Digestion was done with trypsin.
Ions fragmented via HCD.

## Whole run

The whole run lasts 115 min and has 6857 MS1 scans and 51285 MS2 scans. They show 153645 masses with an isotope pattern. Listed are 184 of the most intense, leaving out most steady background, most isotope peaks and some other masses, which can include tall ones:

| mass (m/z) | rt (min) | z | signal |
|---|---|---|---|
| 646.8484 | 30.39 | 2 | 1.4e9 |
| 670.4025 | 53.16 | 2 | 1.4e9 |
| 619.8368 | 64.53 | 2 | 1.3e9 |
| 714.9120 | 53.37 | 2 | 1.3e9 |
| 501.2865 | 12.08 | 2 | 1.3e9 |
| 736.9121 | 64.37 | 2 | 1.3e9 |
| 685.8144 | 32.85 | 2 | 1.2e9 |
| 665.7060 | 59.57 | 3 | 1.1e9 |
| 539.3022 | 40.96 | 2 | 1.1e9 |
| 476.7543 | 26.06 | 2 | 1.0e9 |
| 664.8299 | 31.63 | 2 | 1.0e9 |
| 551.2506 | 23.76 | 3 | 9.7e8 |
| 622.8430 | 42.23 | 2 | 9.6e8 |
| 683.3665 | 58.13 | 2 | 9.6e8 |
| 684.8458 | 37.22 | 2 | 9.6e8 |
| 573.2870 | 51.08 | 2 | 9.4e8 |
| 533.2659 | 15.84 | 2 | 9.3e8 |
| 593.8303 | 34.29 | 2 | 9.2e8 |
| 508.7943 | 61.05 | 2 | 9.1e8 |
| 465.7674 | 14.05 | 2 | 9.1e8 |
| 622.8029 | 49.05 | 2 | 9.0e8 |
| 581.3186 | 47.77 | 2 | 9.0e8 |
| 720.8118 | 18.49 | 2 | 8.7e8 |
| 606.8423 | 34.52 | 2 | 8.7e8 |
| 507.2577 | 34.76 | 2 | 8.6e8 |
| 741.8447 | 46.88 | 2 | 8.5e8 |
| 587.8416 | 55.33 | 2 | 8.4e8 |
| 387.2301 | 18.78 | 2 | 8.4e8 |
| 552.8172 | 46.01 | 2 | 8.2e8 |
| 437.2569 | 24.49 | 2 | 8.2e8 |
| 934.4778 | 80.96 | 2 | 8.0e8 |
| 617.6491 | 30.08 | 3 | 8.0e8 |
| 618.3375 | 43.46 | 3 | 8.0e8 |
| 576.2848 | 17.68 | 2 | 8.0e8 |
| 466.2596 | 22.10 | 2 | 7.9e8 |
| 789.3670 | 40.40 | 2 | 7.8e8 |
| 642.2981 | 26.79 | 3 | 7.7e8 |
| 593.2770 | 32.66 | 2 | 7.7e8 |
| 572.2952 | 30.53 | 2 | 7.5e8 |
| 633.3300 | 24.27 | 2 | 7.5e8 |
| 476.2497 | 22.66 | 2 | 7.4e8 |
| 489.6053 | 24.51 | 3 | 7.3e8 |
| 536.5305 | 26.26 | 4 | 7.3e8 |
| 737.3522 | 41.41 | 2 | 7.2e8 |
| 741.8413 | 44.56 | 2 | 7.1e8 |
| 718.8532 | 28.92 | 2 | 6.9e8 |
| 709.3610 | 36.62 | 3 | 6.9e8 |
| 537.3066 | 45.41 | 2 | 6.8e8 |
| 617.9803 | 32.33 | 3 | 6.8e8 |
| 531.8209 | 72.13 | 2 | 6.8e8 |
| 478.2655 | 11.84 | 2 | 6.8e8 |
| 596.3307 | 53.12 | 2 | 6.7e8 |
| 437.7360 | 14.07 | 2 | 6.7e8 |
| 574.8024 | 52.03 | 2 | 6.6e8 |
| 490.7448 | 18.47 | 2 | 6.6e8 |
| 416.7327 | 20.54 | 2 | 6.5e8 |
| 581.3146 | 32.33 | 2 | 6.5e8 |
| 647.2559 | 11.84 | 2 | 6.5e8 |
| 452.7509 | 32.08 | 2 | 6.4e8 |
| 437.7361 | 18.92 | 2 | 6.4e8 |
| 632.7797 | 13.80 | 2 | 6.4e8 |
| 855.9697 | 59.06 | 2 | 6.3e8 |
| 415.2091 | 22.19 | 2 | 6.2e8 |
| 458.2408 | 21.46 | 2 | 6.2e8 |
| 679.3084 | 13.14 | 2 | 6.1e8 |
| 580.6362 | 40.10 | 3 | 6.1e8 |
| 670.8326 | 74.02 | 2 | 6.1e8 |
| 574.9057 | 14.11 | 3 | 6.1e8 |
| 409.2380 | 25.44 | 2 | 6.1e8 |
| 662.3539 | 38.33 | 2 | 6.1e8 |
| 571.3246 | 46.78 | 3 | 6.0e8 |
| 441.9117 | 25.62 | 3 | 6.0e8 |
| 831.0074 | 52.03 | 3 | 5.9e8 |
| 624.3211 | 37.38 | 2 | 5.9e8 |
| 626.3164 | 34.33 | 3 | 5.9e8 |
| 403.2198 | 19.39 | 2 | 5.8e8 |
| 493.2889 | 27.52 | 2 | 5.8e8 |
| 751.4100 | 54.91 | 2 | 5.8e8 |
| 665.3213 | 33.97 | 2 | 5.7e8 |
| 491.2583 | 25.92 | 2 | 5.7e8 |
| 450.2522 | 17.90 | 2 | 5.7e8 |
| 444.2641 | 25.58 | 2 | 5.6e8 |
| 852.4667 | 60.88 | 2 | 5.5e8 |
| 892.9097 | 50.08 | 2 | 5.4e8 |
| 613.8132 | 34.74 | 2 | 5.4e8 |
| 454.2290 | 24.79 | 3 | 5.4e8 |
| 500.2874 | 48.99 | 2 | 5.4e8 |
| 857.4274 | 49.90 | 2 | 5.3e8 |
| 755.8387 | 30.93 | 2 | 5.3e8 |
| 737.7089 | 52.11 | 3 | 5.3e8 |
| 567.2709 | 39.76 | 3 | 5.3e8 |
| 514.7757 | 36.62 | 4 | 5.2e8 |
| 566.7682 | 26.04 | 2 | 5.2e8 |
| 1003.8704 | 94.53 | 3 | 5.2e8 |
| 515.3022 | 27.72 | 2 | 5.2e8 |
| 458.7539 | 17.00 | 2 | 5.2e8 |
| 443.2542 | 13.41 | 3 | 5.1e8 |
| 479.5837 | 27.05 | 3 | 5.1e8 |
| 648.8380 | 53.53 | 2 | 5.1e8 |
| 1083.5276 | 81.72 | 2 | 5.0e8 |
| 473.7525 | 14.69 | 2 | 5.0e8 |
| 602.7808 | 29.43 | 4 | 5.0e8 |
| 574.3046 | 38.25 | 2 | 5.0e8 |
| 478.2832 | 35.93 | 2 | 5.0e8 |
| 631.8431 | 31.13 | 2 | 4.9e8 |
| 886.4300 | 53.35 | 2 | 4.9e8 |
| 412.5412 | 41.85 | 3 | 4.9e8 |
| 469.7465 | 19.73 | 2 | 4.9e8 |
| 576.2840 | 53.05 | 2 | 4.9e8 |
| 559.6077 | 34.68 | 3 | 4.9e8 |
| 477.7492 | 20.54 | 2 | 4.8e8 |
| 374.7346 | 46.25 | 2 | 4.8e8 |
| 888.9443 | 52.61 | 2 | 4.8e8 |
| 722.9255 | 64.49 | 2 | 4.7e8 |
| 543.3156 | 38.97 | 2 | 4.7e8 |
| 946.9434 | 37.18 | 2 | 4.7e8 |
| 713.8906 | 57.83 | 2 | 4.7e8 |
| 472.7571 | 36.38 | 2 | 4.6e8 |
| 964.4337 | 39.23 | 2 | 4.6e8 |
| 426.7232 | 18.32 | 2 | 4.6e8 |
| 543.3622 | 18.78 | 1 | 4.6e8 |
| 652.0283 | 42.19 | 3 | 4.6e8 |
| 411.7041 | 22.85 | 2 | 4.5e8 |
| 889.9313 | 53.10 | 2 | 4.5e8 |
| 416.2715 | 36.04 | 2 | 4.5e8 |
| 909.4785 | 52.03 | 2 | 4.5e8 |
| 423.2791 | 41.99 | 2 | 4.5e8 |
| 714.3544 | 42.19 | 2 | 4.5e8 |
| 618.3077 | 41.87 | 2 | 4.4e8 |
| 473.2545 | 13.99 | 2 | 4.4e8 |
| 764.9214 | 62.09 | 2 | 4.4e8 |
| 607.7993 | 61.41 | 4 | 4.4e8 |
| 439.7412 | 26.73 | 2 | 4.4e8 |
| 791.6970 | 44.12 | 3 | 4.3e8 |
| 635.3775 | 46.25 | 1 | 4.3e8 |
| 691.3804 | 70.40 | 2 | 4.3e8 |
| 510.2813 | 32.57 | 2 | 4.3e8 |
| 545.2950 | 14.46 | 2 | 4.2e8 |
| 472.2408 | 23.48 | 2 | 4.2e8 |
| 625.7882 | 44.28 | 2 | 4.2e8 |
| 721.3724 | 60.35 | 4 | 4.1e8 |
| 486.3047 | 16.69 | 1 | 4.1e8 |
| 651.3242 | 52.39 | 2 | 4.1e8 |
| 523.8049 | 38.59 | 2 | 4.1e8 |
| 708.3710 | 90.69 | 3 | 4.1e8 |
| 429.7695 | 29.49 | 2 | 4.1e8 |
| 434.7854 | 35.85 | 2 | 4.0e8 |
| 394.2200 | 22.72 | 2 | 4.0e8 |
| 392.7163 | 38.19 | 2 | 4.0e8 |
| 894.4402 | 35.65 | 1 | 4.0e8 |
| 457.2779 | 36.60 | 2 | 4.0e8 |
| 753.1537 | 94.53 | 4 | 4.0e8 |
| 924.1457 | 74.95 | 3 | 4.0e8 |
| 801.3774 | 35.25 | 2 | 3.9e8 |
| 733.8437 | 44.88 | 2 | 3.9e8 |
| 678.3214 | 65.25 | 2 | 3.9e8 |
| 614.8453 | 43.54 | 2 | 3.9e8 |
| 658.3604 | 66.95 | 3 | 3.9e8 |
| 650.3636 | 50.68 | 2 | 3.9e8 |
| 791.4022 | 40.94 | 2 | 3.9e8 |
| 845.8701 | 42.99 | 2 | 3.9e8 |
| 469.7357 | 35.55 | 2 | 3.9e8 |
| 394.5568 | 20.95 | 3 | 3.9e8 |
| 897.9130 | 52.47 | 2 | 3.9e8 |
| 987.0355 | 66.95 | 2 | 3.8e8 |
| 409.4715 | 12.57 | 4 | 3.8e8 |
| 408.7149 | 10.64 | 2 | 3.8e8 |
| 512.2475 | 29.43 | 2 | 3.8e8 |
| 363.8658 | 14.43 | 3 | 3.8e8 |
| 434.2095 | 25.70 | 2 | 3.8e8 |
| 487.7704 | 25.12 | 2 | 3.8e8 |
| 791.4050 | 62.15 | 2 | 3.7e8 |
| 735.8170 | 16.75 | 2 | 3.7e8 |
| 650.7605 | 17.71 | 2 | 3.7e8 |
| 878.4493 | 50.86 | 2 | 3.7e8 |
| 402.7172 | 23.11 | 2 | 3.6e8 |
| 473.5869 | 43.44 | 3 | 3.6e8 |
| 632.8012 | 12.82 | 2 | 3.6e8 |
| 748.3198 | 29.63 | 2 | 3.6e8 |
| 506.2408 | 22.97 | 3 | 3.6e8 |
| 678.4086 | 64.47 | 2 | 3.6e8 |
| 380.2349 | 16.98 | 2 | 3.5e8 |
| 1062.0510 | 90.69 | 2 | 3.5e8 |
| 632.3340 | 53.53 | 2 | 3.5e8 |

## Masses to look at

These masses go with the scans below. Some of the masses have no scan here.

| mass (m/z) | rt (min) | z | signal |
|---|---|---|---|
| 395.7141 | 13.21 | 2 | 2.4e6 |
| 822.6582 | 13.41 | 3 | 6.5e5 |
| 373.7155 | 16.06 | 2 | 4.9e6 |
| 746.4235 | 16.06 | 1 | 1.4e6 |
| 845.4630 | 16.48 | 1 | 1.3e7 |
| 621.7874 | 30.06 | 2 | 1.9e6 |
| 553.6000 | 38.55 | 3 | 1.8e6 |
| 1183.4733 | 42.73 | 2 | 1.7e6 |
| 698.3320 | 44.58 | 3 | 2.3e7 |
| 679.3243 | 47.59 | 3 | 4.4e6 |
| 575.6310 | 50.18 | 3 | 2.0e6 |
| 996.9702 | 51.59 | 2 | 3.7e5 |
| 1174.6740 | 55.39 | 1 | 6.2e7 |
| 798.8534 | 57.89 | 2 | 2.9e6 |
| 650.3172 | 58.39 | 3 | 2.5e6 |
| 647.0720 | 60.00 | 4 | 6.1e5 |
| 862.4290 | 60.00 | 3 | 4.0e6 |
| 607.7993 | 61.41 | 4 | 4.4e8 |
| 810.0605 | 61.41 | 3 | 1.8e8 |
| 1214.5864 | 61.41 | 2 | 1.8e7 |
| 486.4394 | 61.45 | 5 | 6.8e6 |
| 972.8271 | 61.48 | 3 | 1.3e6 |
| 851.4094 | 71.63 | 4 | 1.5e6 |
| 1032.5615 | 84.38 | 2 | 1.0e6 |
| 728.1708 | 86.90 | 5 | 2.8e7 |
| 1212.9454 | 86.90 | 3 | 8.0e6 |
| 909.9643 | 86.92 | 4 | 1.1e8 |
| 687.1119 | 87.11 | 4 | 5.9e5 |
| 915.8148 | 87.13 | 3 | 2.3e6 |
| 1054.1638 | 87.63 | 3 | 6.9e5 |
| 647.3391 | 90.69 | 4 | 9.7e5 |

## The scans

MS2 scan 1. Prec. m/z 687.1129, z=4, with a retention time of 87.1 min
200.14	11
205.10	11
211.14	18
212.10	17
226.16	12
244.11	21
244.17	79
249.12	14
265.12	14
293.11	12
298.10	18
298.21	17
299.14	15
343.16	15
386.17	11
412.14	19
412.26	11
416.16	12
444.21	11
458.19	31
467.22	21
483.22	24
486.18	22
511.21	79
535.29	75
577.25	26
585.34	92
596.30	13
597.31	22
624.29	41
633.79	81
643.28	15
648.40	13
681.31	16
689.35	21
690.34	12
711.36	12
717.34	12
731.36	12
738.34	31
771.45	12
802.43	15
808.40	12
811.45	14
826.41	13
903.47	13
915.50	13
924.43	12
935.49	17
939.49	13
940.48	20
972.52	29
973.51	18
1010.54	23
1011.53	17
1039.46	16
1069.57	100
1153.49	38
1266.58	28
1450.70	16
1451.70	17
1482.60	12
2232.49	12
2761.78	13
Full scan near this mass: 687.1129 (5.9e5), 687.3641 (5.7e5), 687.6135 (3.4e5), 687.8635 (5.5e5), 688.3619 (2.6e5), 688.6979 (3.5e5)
Candidates, best first:
1) HC(cam)GGVIGGWDNLLAIIPGGSSVPLMPK (99%)
Peak labels:
y11: 1069.57
y5: 585.34
b12++: 633.79
y2: 244.17
b5: 511.21
y11++: 535.29
b6: 624.29
b11: 1153.49
b8: 738.34
y10: 972.52
b12: 1266.58
b11++: 577.25
a5: 483.22
internal GW: 244.11
b4: 412.14
b2: 298.10
internal IP: 211.14
internal LLA: 298.21
internal PGG: 212.10
b14 isotope: 1451.70
b19-H2O++: 935.49
b14: 1450.70
b10: 1039.46
b7: 681.31
internal PGGS: 299.14
internal DNL: 343.16
a6: 596.30
y9: 915.50
b13++: 690.34
b14-NH3++: 717.34
y7: 771.45
internal WDN: 416.16
b9: 924.43
y2-H2O: 226.16
internal PGGSS: 386.17
internal NLLA: 412.26

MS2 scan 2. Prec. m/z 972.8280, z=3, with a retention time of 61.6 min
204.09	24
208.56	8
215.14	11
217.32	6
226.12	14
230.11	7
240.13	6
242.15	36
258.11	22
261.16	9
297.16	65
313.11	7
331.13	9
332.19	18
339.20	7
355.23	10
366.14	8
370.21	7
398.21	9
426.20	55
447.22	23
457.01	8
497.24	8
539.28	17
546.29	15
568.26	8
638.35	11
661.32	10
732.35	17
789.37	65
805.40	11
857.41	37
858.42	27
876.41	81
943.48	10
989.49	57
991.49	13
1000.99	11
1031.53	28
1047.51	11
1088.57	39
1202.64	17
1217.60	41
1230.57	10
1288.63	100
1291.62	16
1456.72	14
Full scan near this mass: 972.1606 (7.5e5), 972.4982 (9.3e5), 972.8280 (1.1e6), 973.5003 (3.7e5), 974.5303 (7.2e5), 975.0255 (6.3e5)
Candidates, best first:
1) LQIFASHYAGEAPAQELVLSGADVDANK with an M+2 precursor (99%)
Peak labels:
b12: 1288.63
y9: 876.41
internal PAQ: 297.16
y8: 789.37
y10: 989.49
internal PAQE: 426.20
b11: 1217.60
b10: 1088.57
b16++: 857.41
b2: 242.15
b9: 1031.53
y4: 447.22
internal QE: 258.11
y3: 332.19
y7: 732.35
internal PAQEL: 539.28
y5: 546.29
b14: 1456.72
internal PAQELV: 638.35
y16-NH3++: 805.40
b8-NH3: 943.48
y6: 661.32
b3: 355.23
internal SGAD: 331.13
y2: 261.16
internal APA: 240.13

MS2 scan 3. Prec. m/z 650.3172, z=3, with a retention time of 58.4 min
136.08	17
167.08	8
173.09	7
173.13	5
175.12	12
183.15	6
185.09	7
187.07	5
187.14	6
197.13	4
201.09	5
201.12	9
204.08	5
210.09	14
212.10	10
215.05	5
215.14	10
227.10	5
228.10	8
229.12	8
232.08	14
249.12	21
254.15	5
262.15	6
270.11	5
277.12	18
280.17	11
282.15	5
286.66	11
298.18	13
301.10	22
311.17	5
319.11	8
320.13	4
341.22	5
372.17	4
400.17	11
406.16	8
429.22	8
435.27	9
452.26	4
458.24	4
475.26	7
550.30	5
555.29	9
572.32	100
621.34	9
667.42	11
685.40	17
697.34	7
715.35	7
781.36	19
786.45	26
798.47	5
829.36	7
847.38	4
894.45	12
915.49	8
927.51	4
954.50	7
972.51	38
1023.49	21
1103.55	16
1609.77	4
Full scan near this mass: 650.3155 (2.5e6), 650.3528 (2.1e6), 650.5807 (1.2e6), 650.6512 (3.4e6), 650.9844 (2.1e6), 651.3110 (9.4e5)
Candidates, best first:
1) AC(cam)SVPSLMMGETLPNVSR (99%)
Peak labels:
y5: 572.32
y9: 972.51
y7: 786.45
b3-H2O: 301.10
y6: 685.40
y10: 1103.55
b2: 232.08
internal PSL: 298.18
y1: 175.12
b4-H2O: 400.17
y5++: 286.66
internal PSL-H2O: 280.17
internal TL: 215.14
internal PN: 212.10
y5-NH3: 555.29
internal SL: 201.12
y8: 915.49
b3: 319.11
internal PSLM: 429.22
internal PS-H2O: 167.08
internal PS: 185.09
y9-H2O: 954.50
b7-H2O: 697.34
y4: 475.26
b7: 715.35
y2: 262.15
internal TL-CO: 187.14
internal PNV: 311.17
a2: 204.08
internal GE: 187.07
internal SL-CO: 173.13
internal VP: 197.13
y4-NH3: 458.24

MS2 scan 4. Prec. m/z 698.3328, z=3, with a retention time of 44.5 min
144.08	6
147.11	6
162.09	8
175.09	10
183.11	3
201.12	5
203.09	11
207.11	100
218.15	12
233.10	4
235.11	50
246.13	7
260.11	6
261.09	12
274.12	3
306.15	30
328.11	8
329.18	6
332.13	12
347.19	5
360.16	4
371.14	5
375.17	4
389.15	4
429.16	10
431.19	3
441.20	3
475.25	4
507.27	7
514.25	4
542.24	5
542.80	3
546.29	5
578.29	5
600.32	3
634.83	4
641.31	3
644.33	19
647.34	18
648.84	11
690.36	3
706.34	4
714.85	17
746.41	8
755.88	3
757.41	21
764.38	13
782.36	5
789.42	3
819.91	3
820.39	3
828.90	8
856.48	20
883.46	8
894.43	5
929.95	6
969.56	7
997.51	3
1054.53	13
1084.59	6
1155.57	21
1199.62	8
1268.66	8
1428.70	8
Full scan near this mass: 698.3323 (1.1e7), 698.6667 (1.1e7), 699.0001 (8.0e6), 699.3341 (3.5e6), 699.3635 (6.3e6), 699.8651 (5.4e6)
Candidates, best first:
1) SFAMEVC(cam)LTGNHVTAQEAK (99%)
Peak labels:
a2: 207.11
b2: 235.11
b3: 306.15
y11: 1155.57
y6: 647.34
y13++: 714.85
y14++: 764.38
y10: 1054.53
y2: 218.15
internal AME: 332.13
internal ME: 261.09
internal AM: 203.09
internal AM-CO: 175.09
y7: 746.41
y15++: 828.90
y13: 1428.70
y12: 1268.66
y8: 883.46
internal C(cam)L-CO: 246.13
internal VC(cam): 260.11
y3-H2O: 329.18
y1: 147.11
y17++: 929.95
internal EVC(cam)-H2O: 371.14
y16++: 894.43
y5: 546.29
y3: 347.19
y2-NH3: 201.12
y11++: 578.29
internal ME-CO: 233.10
internal EVC(cam): 389.15
y13-NH3++: 706.34
internal C(cam)LT: 375.17
y12++: 634.83
y4: 475.25
internal MEV: 360.16
y15-NH3++: 820.39
y15-H2O++: 819.91
y14-NH3++: 755.88
y9: 997.51
internal AMEV: 431.19
internal C(cam)L: 274.12

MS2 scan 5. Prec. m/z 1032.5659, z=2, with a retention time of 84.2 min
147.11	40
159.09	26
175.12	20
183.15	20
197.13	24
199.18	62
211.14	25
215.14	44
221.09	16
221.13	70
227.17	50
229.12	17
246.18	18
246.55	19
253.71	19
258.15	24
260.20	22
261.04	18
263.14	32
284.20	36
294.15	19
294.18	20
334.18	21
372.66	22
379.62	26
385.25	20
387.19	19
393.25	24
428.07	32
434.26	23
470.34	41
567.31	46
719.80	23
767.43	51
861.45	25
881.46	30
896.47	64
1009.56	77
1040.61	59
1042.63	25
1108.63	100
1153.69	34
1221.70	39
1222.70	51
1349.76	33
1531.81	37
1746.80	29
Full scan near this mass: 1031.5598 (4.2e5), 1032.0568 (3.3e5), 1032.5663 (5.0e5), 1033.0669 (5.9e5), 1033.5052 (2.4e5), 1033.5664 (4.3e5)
Candidates, best first:
1) LLGESTNQIVLESISSFVK (99%)
Peak labels:
y10: 1108.63
y9: 1009.56
y8: 896.47
a2: 199.18
y7: 767.43
y11 isotope: 1222.70
b2: 227.17
y5: 567.31
y1: 147.11
y11: 1221.70
b3: 284.20
y12: 1349.76
y3: 393.25
internal SFV: 334.18
y2: 246.18

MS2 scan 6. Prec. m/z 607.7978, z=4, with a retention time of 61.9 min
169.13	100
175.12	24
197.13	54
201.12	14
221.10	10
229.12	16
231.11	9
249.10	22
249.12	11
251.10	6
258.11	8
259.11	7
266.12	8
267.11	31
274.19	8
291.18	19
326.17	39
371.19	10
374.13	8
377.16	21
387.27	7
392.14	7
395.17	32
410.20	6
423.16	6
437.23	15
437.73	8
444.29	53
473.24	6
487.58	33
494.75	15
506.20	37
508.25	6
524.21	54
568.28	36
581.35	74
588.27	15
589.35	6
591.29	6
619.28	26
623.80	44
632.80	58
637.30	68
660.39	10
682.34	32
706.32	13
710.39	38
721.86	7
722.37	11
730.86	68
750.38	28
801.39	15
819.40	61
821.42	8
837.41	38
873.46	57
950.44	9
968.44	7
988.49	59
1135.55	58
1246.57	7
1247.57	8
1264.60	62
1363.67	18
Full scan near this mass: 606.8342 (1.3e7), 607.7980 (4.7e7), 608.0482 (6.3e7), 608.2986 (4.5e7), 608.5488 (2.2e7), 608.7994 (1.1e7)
Candidates, best first:
1) EHQELLSMPVEFDYEHGLVR (99%)
Peak labels:
internal PV-CO: 169.13
y5: 581.35
y12++: 730.86
b5: 637.30
y10: 1264.60
b7-H2O: 819.40
y8: 988.49
y10++: 632.80
y9: 1135.55
y7: 873.46
internal PV: 197.13
b4: 524.21
y4: 444.29
y10-H2O++: 623.80
internal PVE: 326.17
y6: 710.39
b7: 837.41
b4-H2O: 506.20
y9++: 568.28
y12+++: 487.58
y11++: 682.34
b3: 395.17
b2: 267.11
b6: 750.38
b5-H2O: 619.28
y1: 175.12
b2-H2O: 249.10
b3-H2O: 377.16
y5++: 291.18
y11: 1363.67
internal VE: 229.12
internal PVEFD: 588.27
y8++: 494.75
y7++: 437.23
internal LS: 201.12
internal QEL: 371.19
b8-H2O: 950.44
y2: 274.19
y10-NH3: 1247.57
internal HQ: 266.12
internal EFD-H2O: 374.13
internal QE: 258.11
internal EFD: 392.14
y3: 387.27
y12-H2O++: 721.86
b7-H2O++: 410.20
internal PVEF: 473.24
internal HQEL: 508.25

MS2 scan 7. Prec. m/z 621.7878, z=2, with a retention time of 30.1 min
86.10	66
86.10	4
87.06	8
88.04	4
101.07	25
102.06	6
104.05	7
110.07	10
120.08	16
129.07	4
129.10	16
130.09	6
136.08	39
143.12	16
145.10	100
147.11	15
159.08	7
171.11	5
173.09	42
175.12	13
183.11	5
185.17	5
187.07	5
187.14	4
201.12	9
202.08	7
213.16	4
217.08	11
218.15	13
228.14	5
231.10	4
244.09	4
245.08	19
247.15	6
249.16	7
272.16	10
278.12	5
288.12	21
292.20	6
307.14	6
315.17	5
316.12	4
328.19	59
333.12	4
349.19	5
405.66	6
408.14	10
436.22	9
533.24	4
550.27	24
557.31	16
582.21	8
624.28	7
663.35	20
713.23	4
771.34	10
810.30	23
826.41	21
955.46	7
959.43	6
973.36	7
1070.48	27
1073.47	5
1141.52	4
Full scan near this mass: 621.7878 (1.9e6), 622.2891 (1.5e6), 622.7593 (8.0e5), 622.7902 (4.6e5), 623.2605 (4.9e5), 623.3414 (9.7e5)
Candidates, best first:
1) TADEYINSMAK (99%)
Peak labels:
a2: 145.10
imm L/I: 86.10
b2: 173.09
imm Y: 136.08
y9: 1070.48
y5: 550.27
y7: 826.41
b3: 288.12
y6: 663.35
internal DE: 245.08
y1-H2O: 129.10
y1: 147.11
y2: 218.15
internal DE-CO: 217.08
internal DEY: 408.14
y4: 436.22
y2-NH3: 201.12
imm N: 87.06
y8: 955.46
imm M: 104.05
internal AD-CO: 159.08
internal NS: 202.08
imm E: 102.06
y1-NH3: 130.09
internal INS: 315.17
internal IN: 228.14
internal AD: 187.07
y3: 349.19
imm D: 88.04
internal NSM: 333.12
y10: 1141.52
y5-NH3: 533.24

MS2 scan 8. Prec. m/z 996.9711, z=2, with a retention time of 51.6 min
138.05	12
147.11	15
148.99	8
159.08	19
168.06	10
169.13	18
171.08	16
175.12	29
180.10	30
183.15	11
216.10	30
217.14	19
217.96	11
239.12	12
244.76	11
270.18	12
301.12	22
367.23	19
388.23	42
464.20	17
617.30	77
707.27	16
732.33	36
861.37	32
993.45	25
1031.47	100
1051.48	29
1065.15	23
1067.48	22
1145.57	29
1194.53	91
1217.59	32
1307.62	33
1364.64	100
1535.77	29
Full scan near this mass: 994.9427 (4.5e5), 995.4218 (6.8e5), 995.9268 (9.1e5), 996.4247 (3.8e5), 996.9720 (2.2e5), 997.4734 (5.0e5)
Candidates, best first:
1) SAGAGDGLGLYGLEDGGDVNR (99%)
Peak labels:
y13: 1364.64
y10: 1031.47
y11: 1194.53
y6: 617.30
y3: 388.23
y7: 732.33
y12: 1307.62
y8: 861.37
b3: 216.10
y1: 175.12
internal GAGD: 301.12
b2: 159.08

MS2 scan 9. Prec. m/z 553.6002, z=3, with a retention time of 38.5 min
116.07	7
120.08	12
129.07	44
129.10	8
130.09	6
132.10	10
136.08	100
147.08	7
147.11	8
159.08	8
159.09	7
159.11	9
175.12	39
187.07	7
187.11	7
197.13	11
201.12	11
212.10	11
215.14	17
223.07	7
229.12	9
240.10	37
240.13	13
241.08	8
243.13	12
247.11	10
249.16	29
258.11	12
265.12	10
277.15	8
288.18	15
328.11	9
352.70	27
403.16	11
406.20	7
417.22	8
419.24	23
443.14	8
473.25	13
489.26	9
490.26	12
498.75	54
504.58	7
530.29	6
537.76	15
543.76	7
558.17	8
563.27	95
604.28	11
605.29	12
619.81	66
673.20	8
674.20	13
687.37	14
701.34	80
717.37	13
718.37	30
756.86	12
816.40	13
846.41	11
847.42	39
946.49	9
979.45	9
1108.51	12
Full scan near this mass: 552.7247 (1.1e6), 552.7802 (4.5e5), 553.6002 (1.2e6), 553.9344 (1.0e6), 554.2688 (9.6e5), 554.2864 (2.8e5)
Candidates, best first:
1) EQYIEYEERPFR (99%)
Peak labels:
imm Y: 136.08
y8++: 563.27
y10++: 701.34
y9++: 619.81
y7++: 498.75
y1: 175.12
b2-H2O: 240.10
internal YI-CO: 249.16
y5++: 352.70
y3: 419.24
internal IE-CO: 215.14
y4++: 288.18
y6-NH3: 816.40
imm F: 120.08
y8-NH3: 1108.51
internal IE: 243.13
y11-NH3++: 756.86
b2: 258.11
b3-H2O: 403.16
y7-NH3: 979.45
b2-NH3: 241.08
y6++: 417.22
internal YI: 277.15
internal YIE: 406.20
Looks chimeric with: ASVELDQWR, 2+, precursor 552.28. Ions: b2 159.08, y3 489.26, y4 604.28, y5 717.37, y6 846.41

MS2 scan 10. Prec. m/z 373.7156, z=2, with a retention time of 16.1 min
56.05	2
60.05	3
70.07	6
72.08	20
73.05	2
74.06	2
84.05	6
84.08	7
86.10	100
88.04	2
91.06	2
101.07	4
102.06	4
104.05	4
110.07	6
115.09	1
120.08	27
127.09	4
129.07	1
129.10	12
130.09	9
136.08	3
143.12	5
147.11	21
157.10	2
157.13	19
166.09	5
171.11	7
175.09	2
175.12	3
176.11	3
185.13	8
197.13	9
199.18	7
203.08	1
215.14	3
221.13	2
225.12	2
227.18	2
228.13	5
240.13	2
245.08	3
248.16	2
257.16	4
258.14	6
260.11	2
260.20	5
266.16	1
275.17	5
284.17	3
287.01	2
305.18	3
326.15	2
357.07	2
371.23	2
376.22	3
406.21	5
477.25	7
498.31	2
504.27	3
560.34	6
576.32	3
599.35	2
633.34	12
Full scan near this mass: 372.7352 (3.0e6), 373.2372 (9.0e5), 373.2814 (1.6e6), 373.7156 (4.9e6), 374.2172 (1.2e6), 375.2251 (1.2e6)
Candidates, best first:
1) LGVAMQK (99%)
Peak labels:
imm L/I: 86.10
y1: 147.11
imm V: 72.08
y1-H2O: 129.10
y6: 633.34
y1-NH3: 130.09
y4: 477.25
b2: 171.11
imm K-NH3: 84.08
imm Q-NH3: 84.05
y2-NH3: 258.14
a2: 143.12
internal GVA: 228.13
y3: 406.21
y2: 275.17
imm Q: 101.07
y2-H2O: 257.16
imm M: 104.05
y5: 576.32
internal MQ: 260.11
internal AM-CO: 175.09
internal GV: 157.10
internal AM: 203.08

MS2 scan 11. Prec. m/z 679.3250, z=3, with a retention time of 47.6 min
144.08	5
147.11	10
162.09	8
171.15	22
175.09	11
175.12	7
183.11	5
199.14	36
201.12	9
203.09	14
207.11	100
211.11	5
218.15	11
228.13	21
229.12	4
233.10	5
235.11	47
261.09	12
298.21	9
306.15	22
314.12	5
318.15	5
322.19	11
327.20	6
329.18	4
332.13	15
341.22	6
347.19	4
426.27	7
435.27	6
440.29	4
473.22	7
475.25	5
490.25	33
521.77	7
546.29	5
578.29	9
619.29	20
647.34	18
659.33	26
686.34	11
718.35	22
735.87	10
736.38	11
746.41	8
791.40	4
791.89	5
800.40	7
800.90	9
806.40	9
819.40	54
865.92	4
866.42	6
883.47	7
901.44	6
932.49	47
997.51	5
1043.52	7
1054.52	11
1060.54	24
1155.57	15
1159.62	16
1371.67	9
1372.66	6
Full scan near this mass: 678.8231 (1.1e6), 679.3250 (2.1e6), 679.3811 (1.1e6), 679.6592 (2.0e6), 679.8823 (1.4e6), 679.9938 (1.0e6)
Relative to scan 4, the neutral mass is about 57.02 Da lighter. The peaks in common include that scan's y5, y6, y7, y8, y9, y10, y11 and y11++. Moved by the same mass, divided by the ion's charge: that scan's y13 to 1371.67, y13++ to 686.34, y14++ to 735.87, y15++ to 800.40, y16++ to 865.92.
Candidates, best first:
1) SFAMEVCLTGNHVTAQEAK (99%)
Peak labels:
a2: 207.11
b2: 235.11
b3: 306.15
y6: 647.34
internal AME: 332.13
y11: 1155.57
internal AM: 203.09
internal ME: 261.09
y13++: 686.34
internal AM-CO: 175.09
y10: 1054.52
y2: 218.15
y14++ isotope: 736.38
y14++: 735.87
y1: 147.11
y13: 1371.67
y15++ isotope: 800.90
y2-NH3: 201.12
y11++: 578.29
y7: 746.41
y15++: 800.40
y8: 883.47
y16++ isotope: 866.42
y17++: 901.44
y5: 546.29
internal EV-H2O: 211.11
internal CLT: 318.15
internal ME-CO: 233.10
internal AME-H2O: 314.12
y9: 997.51
y4: 475.25
y15-NH3++: 791.89
y15-H2O++: 791.40
y3: 347.19
y3-H2O: 329.18
internal EV: 229.12
y16++: 865.92

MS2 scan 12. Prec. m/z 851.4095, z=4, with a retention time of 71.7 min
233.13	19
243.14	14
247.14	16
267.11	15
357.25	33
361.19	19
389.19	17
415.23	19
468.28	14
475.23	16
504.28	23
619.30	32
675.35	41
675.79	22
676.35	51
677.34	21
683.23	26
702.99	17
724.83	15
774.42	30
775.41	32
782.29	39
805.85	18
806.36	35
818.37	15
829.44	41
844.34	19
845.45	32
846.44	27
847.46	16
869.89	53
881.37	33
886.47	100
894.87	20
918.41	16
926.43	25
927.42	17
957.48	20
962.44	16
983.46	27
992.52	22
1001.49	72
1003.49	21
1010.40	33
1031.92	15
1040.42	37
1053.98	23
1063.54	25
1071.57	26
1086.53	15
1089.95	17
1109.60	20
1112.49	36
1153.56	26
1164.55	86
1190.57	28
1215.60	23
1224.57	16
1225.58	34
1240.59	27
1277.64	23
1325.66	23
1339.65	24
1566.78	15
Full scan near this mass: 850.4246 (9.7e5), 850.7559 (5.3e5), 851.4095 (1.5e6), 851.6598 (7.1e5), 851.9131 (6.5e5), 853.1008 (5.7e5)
Candidates, best first:
1) HEGDEDVVEKPDPYQIATTLYDGPLDEISR with an M+1 precursor (99%)
Peak labels:
y8: 886.47
y10: 1164.55
y9: 1001.49
b15++: 869.89
y7: 829.44
b7: 782.29
b14++ isotope: 806.36
b8: 881.37
b9: 1010.40
y5: 619.30
b6: 683.23
b16++: 926.43
y11: 1277.64
b19-H2O++: 1053.98
y4: 504.28
b12++: 675.79
y7++: 415.23
b14++: 805.85
b2: 267.11
internal EI: 243.14

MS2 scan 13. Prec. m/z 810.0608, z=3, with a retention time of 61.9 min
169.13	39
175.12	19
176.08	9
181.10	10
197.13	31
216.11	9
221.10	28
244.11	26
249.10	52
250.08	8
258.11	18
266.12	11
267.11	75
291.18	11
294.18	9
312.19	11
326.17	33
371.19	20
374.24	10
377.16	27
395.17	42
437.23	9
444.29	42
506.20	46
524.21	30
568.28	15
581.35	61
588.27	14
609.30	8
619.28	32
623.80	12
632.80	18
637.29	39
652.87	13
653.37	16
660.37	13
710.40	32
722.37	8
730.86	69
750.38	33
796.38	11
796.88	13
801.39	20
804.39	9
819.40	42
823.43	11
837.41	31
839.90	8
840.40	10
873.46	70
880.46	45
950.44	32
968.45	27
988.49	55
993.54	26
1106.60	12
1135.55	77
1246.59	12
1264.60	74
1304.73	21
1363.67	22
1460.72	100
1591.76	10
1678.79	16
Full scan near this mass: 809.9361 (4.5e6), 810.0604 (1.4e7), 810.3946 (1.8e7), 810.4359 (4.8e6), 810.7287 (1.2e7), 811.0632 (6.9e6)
Same neutral mass as scan 6, at another charge and at about the same time. Shared peaks include that scan's y7++, y8, y9, y9++, y10, y10++, y11 and y12++.
Candidates, best first:
1) EHQELLSMPVEFDYEHGLVR (99%)
Peak labels:
y12: 1460.72
y9: 1135.55
b2: 267.11
y10: 1264.60
y7: 873.46
y12++: 730.86
y5: 581.35
y8: 988.49
b2-H2O: 249.10
b4-H2O: 506.20
y4: 444.29
b3: 395.17
b7-H2O: 819.40
internal PV-CO: 169.13
b5: 637.29
b6: 750.38
internal PVE: 326.17
b5-H2O: 619.28
y6: 710.40
b8-H2O: 950.44
b7: 837.41
internal PV: 197.13
b4: 524.21
b3-H2O: 377.16
b8: 968.45
y11: 1363.67
internal QEL: 371.19
y1: 175.12
internal QE: 258.11
y10++: 632.80
y14: 1678.79
y9++: 568.28
internal PVEFD: 588.27
y13++ isotope: 796.88
y10-H2O++: 623.80
y10-H2O: 1246.59
y13++: 796.38
y5++: 291.18
internal HQ: 266.12
y14++ isotope: 840.40
y13: 1591.76
y7++: 437.23
a5: 609.30
y14++: 839.90
Looks chimeric with: GWAPTLLGYSAQGLGK, 2+, precursor 809.93. Ions: b2 244.11, y4 374.24, y7 660.37, y8 823.43, y9 880.46, y10 993.54, y13 1304.73

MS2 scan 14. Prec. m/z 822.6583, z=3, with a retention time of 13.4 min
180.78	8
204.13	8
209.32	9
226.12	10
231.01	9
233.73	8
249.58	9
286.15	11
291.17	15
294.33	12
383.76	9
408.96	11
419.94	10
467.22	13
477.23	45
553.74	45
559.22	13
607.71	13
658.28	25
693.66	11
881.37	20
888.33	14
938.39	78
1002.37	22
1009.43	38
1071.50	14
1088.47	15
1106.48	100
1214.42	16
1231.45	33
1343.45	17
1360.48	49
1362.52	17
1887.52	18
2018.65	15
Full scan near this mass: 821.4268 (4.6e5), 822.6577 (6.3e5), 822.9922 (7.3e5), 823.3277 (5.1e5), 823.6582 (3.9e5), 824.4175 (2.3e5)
Candidates, best first:
1) ERQEDDDNNDEPAGGSEMGESGK (99%)
Peak labels:
y12: 1106.48
y10: 938.39
b11: 1360.48
y5: 477.23
y12++: 553.74
y11: 1009.43
b10: 1231.45
b5: 658.28
b8: 1002.37
y9: 881.37
b11-NH3: 1343.45
b10-NH3: 1214.42
y12-H2O: 1088.47
y3: 291.17
b7: 888.33
b10-NH3++: 607.71
b2: 286.15
internal PAG: 226.12
y2: 204.13

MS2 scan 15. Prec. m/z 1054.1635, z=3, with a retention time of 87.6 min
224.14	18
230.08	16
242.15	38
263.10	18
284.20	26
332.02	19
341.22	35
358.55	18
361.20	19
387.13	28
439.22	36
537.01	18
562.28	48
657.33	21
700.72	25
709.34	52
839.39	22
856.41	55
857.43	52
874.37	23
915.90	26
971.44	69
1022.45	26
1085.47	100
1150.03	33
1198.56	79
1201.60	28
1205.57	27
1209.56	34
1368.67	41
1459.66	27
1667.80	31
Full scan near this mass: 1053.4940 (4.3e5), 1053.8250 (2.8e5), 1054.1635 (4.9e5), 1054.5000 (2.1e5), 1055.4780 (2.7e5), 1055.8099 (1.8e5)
Candidates, best first:
1) QLVDFAVTHGSYDGGDQGLLNDFFSNWR with an M+2 precursor (90%)
Peak labels:
y8: 1085.47
y9: 1198.56
y7: 971.44
y6: 856.41
y5: 709.34
y4: 562.28
y11: 1368.67
b2: 242.15
b4-NH3: 439.22
b3: 341.22
b18-NH3++: 915.90
internal GLL: 284.20
y6-NH3: 839.39
b6-NH3: 657.33
y2: 361.20
b2-H2O: 224.14
internal ND: 230.08

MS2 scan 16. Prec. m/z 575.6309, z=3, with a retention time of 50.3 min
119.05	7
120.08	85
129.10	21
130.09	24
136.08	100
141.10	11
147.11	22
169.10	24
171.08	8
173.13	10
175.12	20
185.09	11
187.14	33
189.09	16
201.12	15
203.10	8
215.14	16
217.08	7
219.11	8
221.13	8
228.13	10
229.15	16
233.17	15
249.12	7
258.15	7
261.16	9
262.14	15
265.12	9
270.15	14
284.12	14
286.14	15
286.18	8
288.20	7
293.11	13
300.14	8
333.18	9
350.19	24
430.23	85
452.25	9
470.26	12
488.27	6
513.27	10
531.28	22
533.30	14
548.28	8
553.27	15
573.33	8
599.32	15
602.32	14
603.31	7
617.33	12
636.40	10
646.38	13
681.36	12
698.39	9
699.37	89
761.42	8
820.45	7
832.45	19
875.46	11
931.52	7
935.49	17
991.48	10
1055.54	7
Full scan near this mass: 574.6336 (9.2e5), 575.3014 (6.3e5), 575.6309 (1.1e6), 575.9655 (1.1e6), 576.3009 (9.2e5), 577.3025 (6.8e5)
Candidates, best first:
1) TTTLAFVYEPATPADK (99%)
Peak labels:
imm Y: 136.08
y7: 699.37
y4: 430.23
imm F: 120.08
internal TL-CO: 187.14
y1-NH3: 130.09
internal PA: 169.10
y7++: 350.19
y5: 531.28
y1: 147.11
y1-H2O: 129.10
internal TL: 215.14
b3-H2O: 286.14
y2: 262.14
y6: 602.32
internal PAT: 270.15
internal PAD: 284.12
internal YE: 293.11
y7-H2O: 681.36
b5-H2O: 470.26
b6-H2O: 617.33
internal PA-CO: 141.10
b2-H2O: 185.09
y9: 991.48
y5-H2O: 513.27
internal YE-CO: 265.12
y3: 333.18
b2: 203.10
internal AF: 219.11
internal TLA: 286.18
b5: 488.27

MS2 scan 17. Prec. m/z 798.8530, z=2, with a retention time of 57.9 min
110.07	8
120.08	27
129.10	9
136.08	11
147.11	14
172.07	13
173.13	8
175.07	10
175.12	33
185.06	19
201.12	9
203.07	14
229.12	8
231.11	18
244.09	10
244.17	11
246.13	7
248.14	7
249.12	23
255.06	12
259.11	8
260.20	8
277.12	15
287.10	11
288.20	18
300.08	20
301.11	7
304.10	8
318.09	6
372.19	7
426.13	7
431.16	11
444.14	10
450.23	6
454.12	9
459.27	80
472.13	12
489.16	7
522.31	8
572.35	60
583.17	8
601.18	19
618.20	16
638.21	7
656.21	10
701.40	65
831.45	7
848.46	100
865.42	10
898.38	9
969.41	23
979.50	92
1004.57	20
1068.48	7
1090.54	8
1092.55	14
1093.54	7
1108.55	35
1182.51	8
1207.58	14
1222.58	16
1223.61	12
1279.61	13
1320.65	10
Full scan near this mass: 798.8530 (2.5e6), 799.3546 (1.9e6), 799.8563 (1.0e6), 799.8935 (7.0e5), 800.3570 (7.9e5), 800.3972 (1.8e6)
Candidates, best first:
1) DSDGNEMFEIGNLR (99%)
Peak labels:
y7: 848.46
y8: 979.50
y4: 459.27
y6: 701.40
y5: 572.35
y9: 1108.55
y1: 175.12
imm F: 120.08
internal FE-CO: 249.12
b3-H2O: 300.08
b2-H2O: 185.06
b6-NH3: 601.18
y2: 288.20
b6: 618.20
internal FE: 277.12
b2: 203.07
y11: 1279.61
internal GN: 172.07
b5-NH3: 472.13
internal DGN: 287.10
a2: 175.07
internal NE: 244.09
internal FE-H2O: 259.11
y9-H2O: 1090.54
b5: 489.16
internal GNE: 301.11
b3: 318.09

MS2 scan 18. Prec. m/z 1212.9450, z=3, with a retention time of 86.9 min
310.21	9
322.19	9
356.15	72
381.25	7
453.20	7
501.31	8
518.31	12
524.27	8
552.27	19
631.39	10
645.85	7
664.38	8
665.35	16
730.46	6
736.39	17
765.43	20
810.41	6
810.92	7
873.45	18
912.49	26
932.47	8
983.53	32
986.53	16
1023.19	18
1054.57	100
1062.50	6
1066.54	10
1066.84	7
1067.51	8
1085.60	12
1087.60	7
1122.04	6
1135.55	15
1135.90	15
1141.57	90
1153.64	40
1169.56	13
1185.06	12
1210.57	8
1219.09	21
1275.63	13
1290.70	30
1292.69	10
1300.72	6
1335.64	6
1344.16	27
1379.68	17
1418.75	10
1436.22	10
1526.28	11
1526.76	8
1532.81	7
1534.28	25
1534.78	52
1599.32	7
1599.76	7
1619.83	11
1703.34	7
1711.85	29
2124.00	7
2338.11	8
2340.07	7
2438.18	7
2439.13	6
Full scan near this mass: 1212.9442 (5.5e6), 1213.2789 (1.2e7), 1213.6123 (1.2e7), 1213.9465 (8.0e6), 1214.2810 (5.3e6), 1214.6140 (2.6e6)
Candidates, best first:
1) TIPEEPVLAHIVSQMENESNQHVAAFTYNVLR (99%)
Peak labels:
y9: 1054.57
y30+++: 1141.57
internal PEE: 356.15
y27++ isotope: 1534.78
y10: 1153.64
y8: 983.53
y11: 1290.70
y30++: 1711.85
y23++: 1344.16
y7: 912.49
y27++: 1534.28
y21++: 1219.09
y6: 765.43
b5-H2O: 552.27
y24++: 1379.68
internal PEEPVL: 665.35
y22++: 1275.63
y20++: 1169.56
internal PVLAH: 518.31
y14: 1619.83
y12: 1418.75
y25++: 1436.22
internal PVLAHI: 631.39
internal PVL: 310.21
internal LAH: 322.19
y21-NH3++: 1210.57
y4: 501.31
y20: 2338.11
y5: 664.38
y14++ isotope: 810.92
b10: 1087.60
y30-NH3++: 1703.34
y13: 1532.81
y11++: 645.85
internal PEEP: 453.20
internal PVLA: 381.25
y23-NH3++: 1335.64
y14++: 810.41

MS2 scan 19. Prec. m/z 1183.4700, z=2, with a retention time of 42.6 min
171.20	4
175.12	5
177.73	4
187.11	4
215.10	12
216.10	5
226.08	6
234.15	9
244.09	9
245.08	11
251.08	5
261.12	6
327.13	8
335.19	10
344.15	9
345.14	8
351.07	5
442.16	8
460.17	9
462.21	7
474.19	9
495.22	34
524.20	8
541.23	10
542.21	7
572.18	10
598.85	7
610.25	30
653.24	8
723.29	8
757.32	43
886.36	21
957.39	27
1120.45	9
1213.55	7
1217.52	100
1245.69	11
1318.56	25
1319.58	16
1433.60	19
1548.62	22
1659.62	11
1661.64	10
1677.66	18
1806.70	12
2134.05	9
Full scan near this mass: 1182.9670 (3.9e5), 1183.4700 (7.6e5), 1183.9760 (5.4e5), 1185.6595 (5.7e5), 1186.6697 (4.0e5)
Candidates, best first:
1) VDENTEEDDTPYAEFDC(cam)TSK with an M+1 precursor (98%)
Peak labels:
y10: 1217.52
y6: 757.32
y4: 495.22
y5: 610.25
y8: 957.39
y11: 1318.56
y13: 1548.62
y7: 886.36
y12: 1433.60
y14: 1677.66
b2: 215.10
y15: 1806.70
internal DE: 245.08
y3: 335.19
b5-H2O: 541.23
y9: 1120.45
internal EN: 244.09
y2: 234.15
b3: 344.15
internal ENT: 345.14
internal ENT-H2O: 327.13
b5-NH3: 542.21
internal PY: 261.12
internal EN-H2O: 226.08
internal NT: 216.10
a2: 187.11

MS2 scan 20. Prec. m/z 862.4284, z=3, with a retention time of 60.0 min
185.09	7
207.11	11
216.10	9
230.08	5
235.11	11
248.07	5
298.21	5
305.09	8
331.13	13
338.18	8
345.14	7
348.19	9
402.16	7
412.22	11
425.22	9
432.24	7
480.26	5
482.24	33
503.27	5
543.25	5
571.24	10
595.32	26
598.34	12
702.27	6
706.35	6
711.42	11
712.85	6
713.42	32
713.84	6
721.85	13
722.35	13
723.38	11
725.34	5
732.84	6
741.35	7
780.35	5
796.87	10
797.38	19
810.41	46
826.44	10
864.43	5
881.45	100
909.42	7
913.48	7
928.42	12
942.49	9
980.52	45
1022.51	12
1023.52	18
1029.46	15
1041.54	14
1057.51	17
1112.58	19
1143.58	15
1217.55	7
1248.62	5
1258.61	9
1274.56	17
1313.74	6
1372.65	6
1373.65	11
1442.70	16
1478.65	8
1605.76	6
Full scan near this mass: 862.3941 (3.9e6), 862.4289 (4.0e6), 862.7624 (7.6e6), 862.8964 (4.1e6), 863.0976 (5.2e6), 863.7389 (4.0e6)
Candidates, best first:
1) AYLLHIDSQATNDYVASQIGSYR (99%)
Peak labels:
y8: 881.45
y7: 810.41
y9: 980.52
y4: 482.24
y5: 595.32
b10: 1112.58
b9-H2O: 1023.52
b13: 1442.70
y10: 1143.58
b9: 1041.54
internal DSQ: 331.13
b13++ isotope: 722.35
b13++: 721.85
b5: 598.34
y6: 723.38
a2: 207.11
b2: 235.11
b6: 711.42
b7: 826.44
y11: 1258.61
b3: 348.19
internal SQ: 216.10
y3: 425.22
y2: 338.18
internal DSQA: 402.16
b8: 913.48
b14: 1605.76
y6-NH3: 706.35
y12: 1372.65
y22-H2O++: 1248.62
internal ND: 230.08

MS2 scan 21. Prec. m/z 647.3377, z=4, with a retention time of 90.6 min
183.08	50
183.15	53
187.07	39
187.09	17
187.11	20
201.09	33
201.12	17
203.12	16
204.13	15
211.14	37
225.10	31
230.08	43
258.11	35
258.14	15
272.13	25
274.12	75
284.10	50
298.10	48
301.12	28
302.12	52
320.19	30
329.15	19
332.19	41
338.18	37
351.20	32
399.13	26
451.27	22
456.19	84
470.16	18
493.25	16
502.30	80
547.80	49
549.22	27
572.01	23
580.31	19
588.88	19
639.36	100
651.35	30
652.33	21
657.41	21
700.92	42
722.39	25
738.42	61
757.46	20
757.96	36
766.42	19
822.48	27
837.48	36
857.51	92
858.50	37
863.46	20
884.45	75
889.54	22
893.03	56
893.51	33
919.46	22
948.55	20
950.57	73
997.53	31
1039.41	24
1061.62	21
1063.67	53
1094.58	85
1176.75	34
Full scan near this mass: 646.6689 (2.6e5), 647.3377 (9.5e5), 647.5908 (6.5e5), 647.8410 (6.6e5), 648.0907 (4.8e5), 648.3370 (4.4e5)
Candidates, best first:
1) EADWNDAAAEISHLILVVHGIGQK (99%)
Peak labels:
y6: 639.36
y16++: 857.51
y5: 502.30
y9: 950.57
y7: 738.42
y17++: 893.03
y10: 1063.67
b2-H2O: 183.08
b3-H2O: 298.10
y13++: 700.92
y3: 332.19
internal ISH: 338.18
y14++ isotope: 757.96
internal DAA: 258.11
y11: 1176.75
b2: 201.09
y6++: 320.19
internal NDA: 301.12
internal AAE: 272.13
y16+++: 572.01
internal ISHL: 451.27
y12++: 657.41
y14++: 757.46
y11++: 588.88
internal DAAA: 329.15
y2-NH3: 258.14

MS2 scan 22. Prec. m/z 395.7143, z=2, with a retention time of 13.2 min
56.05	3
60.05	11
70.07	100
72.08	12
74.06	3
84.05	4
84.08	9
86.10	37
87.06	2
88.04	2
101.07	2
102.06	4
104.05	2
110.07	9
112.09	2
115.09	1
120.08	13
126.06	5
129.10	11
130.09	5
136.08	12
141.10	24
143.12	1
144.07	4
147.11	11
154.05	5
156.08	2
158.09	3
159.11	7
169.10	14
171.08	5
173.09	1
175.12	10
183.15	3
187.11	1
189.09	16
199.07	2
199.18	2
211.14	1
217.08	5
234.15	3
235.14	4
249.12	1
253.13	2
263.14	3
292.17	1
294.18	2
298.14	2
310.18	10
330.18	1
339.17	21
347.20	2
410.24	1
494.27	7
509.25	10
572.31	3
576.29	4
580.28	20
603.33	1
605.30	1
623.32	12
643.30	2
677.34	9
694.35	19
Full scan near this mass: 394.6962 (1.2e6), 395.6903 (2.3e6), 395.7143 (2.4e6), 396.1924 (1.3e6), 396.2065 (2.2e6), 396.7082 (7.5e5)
Candidates, best first:
1) LPAGNYR (95%)
Peak labels:
imm P: 70.07
imm L/I: 86.10
internal PA-CO: 141.10
y6++: 339.17
y5: 580.28
internal PA: 169.10
imm Y: 136.08
y1: 175.12
y4: 509.25
y6: 677.34
a2: 183.15
y1-NH3: 158.09
imm N: 87.06
imm R-NH3: 112.09
b2: 211.14

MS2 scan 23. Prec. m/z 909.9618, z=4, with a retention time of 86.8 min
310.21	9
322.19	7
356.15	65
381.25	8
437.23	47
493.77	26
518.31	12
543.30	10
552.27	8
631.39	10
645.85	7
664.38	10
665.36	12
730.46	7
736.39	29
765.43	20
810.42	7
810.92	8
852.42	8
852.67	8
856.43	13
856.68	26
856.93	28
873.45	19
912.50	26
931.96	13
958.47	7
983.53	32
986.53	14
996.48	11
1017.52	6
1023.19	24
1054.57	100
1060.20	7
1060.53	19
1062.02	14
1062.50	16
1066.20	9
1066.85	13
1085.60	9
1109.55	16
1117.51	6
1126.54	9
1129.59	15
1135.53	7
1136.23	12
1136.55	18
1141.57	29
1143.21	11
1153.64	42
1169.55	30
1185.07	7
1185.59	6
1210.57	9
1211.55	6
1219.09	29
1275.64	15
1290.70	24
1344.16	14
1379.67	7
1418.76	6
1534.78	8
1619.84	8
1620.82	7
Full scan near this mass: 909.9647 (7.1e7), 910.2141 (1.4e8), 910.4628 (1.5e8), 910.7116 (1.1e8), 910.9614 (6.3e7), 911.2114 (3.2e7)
Same neutral mass as scan 18, in a different charge state and at about the same time. Shared peaks include that scan's y14, y14++, y20++, y21++, y22++, y23++, y24++ and y30+++.
Candidates, best first:
1) TIPEEPVLAHIVSQMENESNQHVAAFTYNVLR (99%)
Peak labels:
y9: 1054.57
internal PEE: 356.15
y10: 1153.64
y8: 983.53
y20++: 1169.55
y21++: 1219.09
y30+++: 1141.57
y30++++ 2nd isotope: 856.93
y30++++ isotope: 856.68
y7: 912.50
y11: 1290.70
y27+++: 1023.19
y6: 765.43
y22++: 1275.64
y23++: 1344.16
y18++: 1062.02
y30++++: 856.43
y16++: 931.96
internal PEEPVL: 665.36
internal PVLAH: 518.31
y17++: 996.48
internal PVLAHI: 631.39
y5: 664.38
y21-NH3++: 1210.57
internal PVL: 310.21
y28+++: 1066.20
b5-H2O: 552.27
y14++ isotope: 810.92
internal PVLA: 381.25
y14: 1619.84
internal LAH: 322.19
y11++: 645.85
y24++: 1379.67
y14++: 810.42
y19-NH3++: 1117.51
y12: 1418.76

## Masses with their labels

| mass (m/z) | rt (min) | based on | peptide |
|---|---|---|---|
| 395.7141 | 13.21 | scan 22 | LPAGNYR |
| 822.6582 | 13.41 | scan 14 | ERQEDDDNNDEPAGGSEMGESGK |
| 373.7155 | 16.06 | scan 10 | LGVAMQK |
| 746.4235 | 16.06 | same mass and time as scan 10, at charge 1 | LGVAMQK |
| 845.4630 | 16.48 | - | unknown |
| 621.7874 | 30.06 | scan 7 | TADEYINSMAK |
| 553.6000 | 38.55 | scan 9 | EQYIEYEERPFR |
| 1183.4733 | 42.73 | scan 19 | VDENTEEDDTPYAEFDC(cam)TSK with an M+1 precursor |
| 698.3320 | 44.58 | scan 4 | SFAMEVC(cam)LTGNHVTAQEAK |
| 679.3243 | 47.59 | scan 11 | SFAMEVCLTGNHVTAQEAK |
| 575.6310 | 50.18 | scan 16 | TTTLAFVYEPATPADK |
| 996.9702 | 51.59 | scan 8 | SAGAGDGLGLYGLEDGGDVNR |
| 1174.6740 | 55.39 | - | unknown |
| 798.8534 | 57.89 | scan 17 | DSDGNEMFEIGNLR |
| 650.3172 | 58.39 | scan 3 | AC(cam)SVPSLMMGETLPNVSR |
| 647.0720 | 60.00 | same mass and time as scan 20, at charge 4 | AYLLHIDSQATNDYVASQIGSYR |
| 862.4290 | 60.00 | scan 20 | AYLLHIDSQATNDYVASQIGSYR |
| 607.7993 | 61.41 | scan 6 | EHQELLSMPVEFDYEHGLVR |
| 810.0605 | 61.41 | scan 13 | EHQELLSMPVEFDYEHGLVR |
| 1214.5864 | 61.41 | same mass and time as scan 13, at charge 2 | EHQELLSMPVEFDYEHGLVR |
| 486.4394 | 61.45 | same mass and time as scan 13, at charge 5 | EHQELLSMPVEFDYEHGLVR |
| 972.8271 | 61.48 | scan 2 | LQIFASHYAGEAPAQELVLSGADVDANK with an M+2 precursor |
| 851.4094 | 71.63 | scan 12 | HEGDEDVVEKPDPYQIATTLYDGPLDEISR with an M+1 precursor |
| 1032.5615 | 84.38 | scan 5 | LLGESTNQIVLESISSFVK |
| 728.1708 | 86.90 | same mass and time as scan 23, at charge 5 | TIPEEPVLAHIVSQMENESNQHVAAFTYNVLR |
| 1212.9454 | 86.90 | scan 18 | TIPEEPVLAHIVSQMENESNQHVAAFTYNVLR |
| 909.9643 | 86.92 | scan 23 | TIPEEPVLAHIVSQMENESNQHVAAFTYNVLR |
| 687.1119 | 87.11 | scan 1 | HC(cam)GGVIGGWDNLLAIIPGGSSVPLMPK |
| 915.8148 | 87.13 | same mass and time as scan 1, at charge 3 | HC(cam)GGVIGGWDNLLAIIPGGSSVPLMPK |
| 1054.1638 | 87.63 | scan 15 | QLVDFAVTHGSYDGGDQGLLNDFFSNWR with an M+2 precursor |
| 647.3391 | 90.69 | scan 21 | EADWNDAAAEISHLILVVHGIGQK |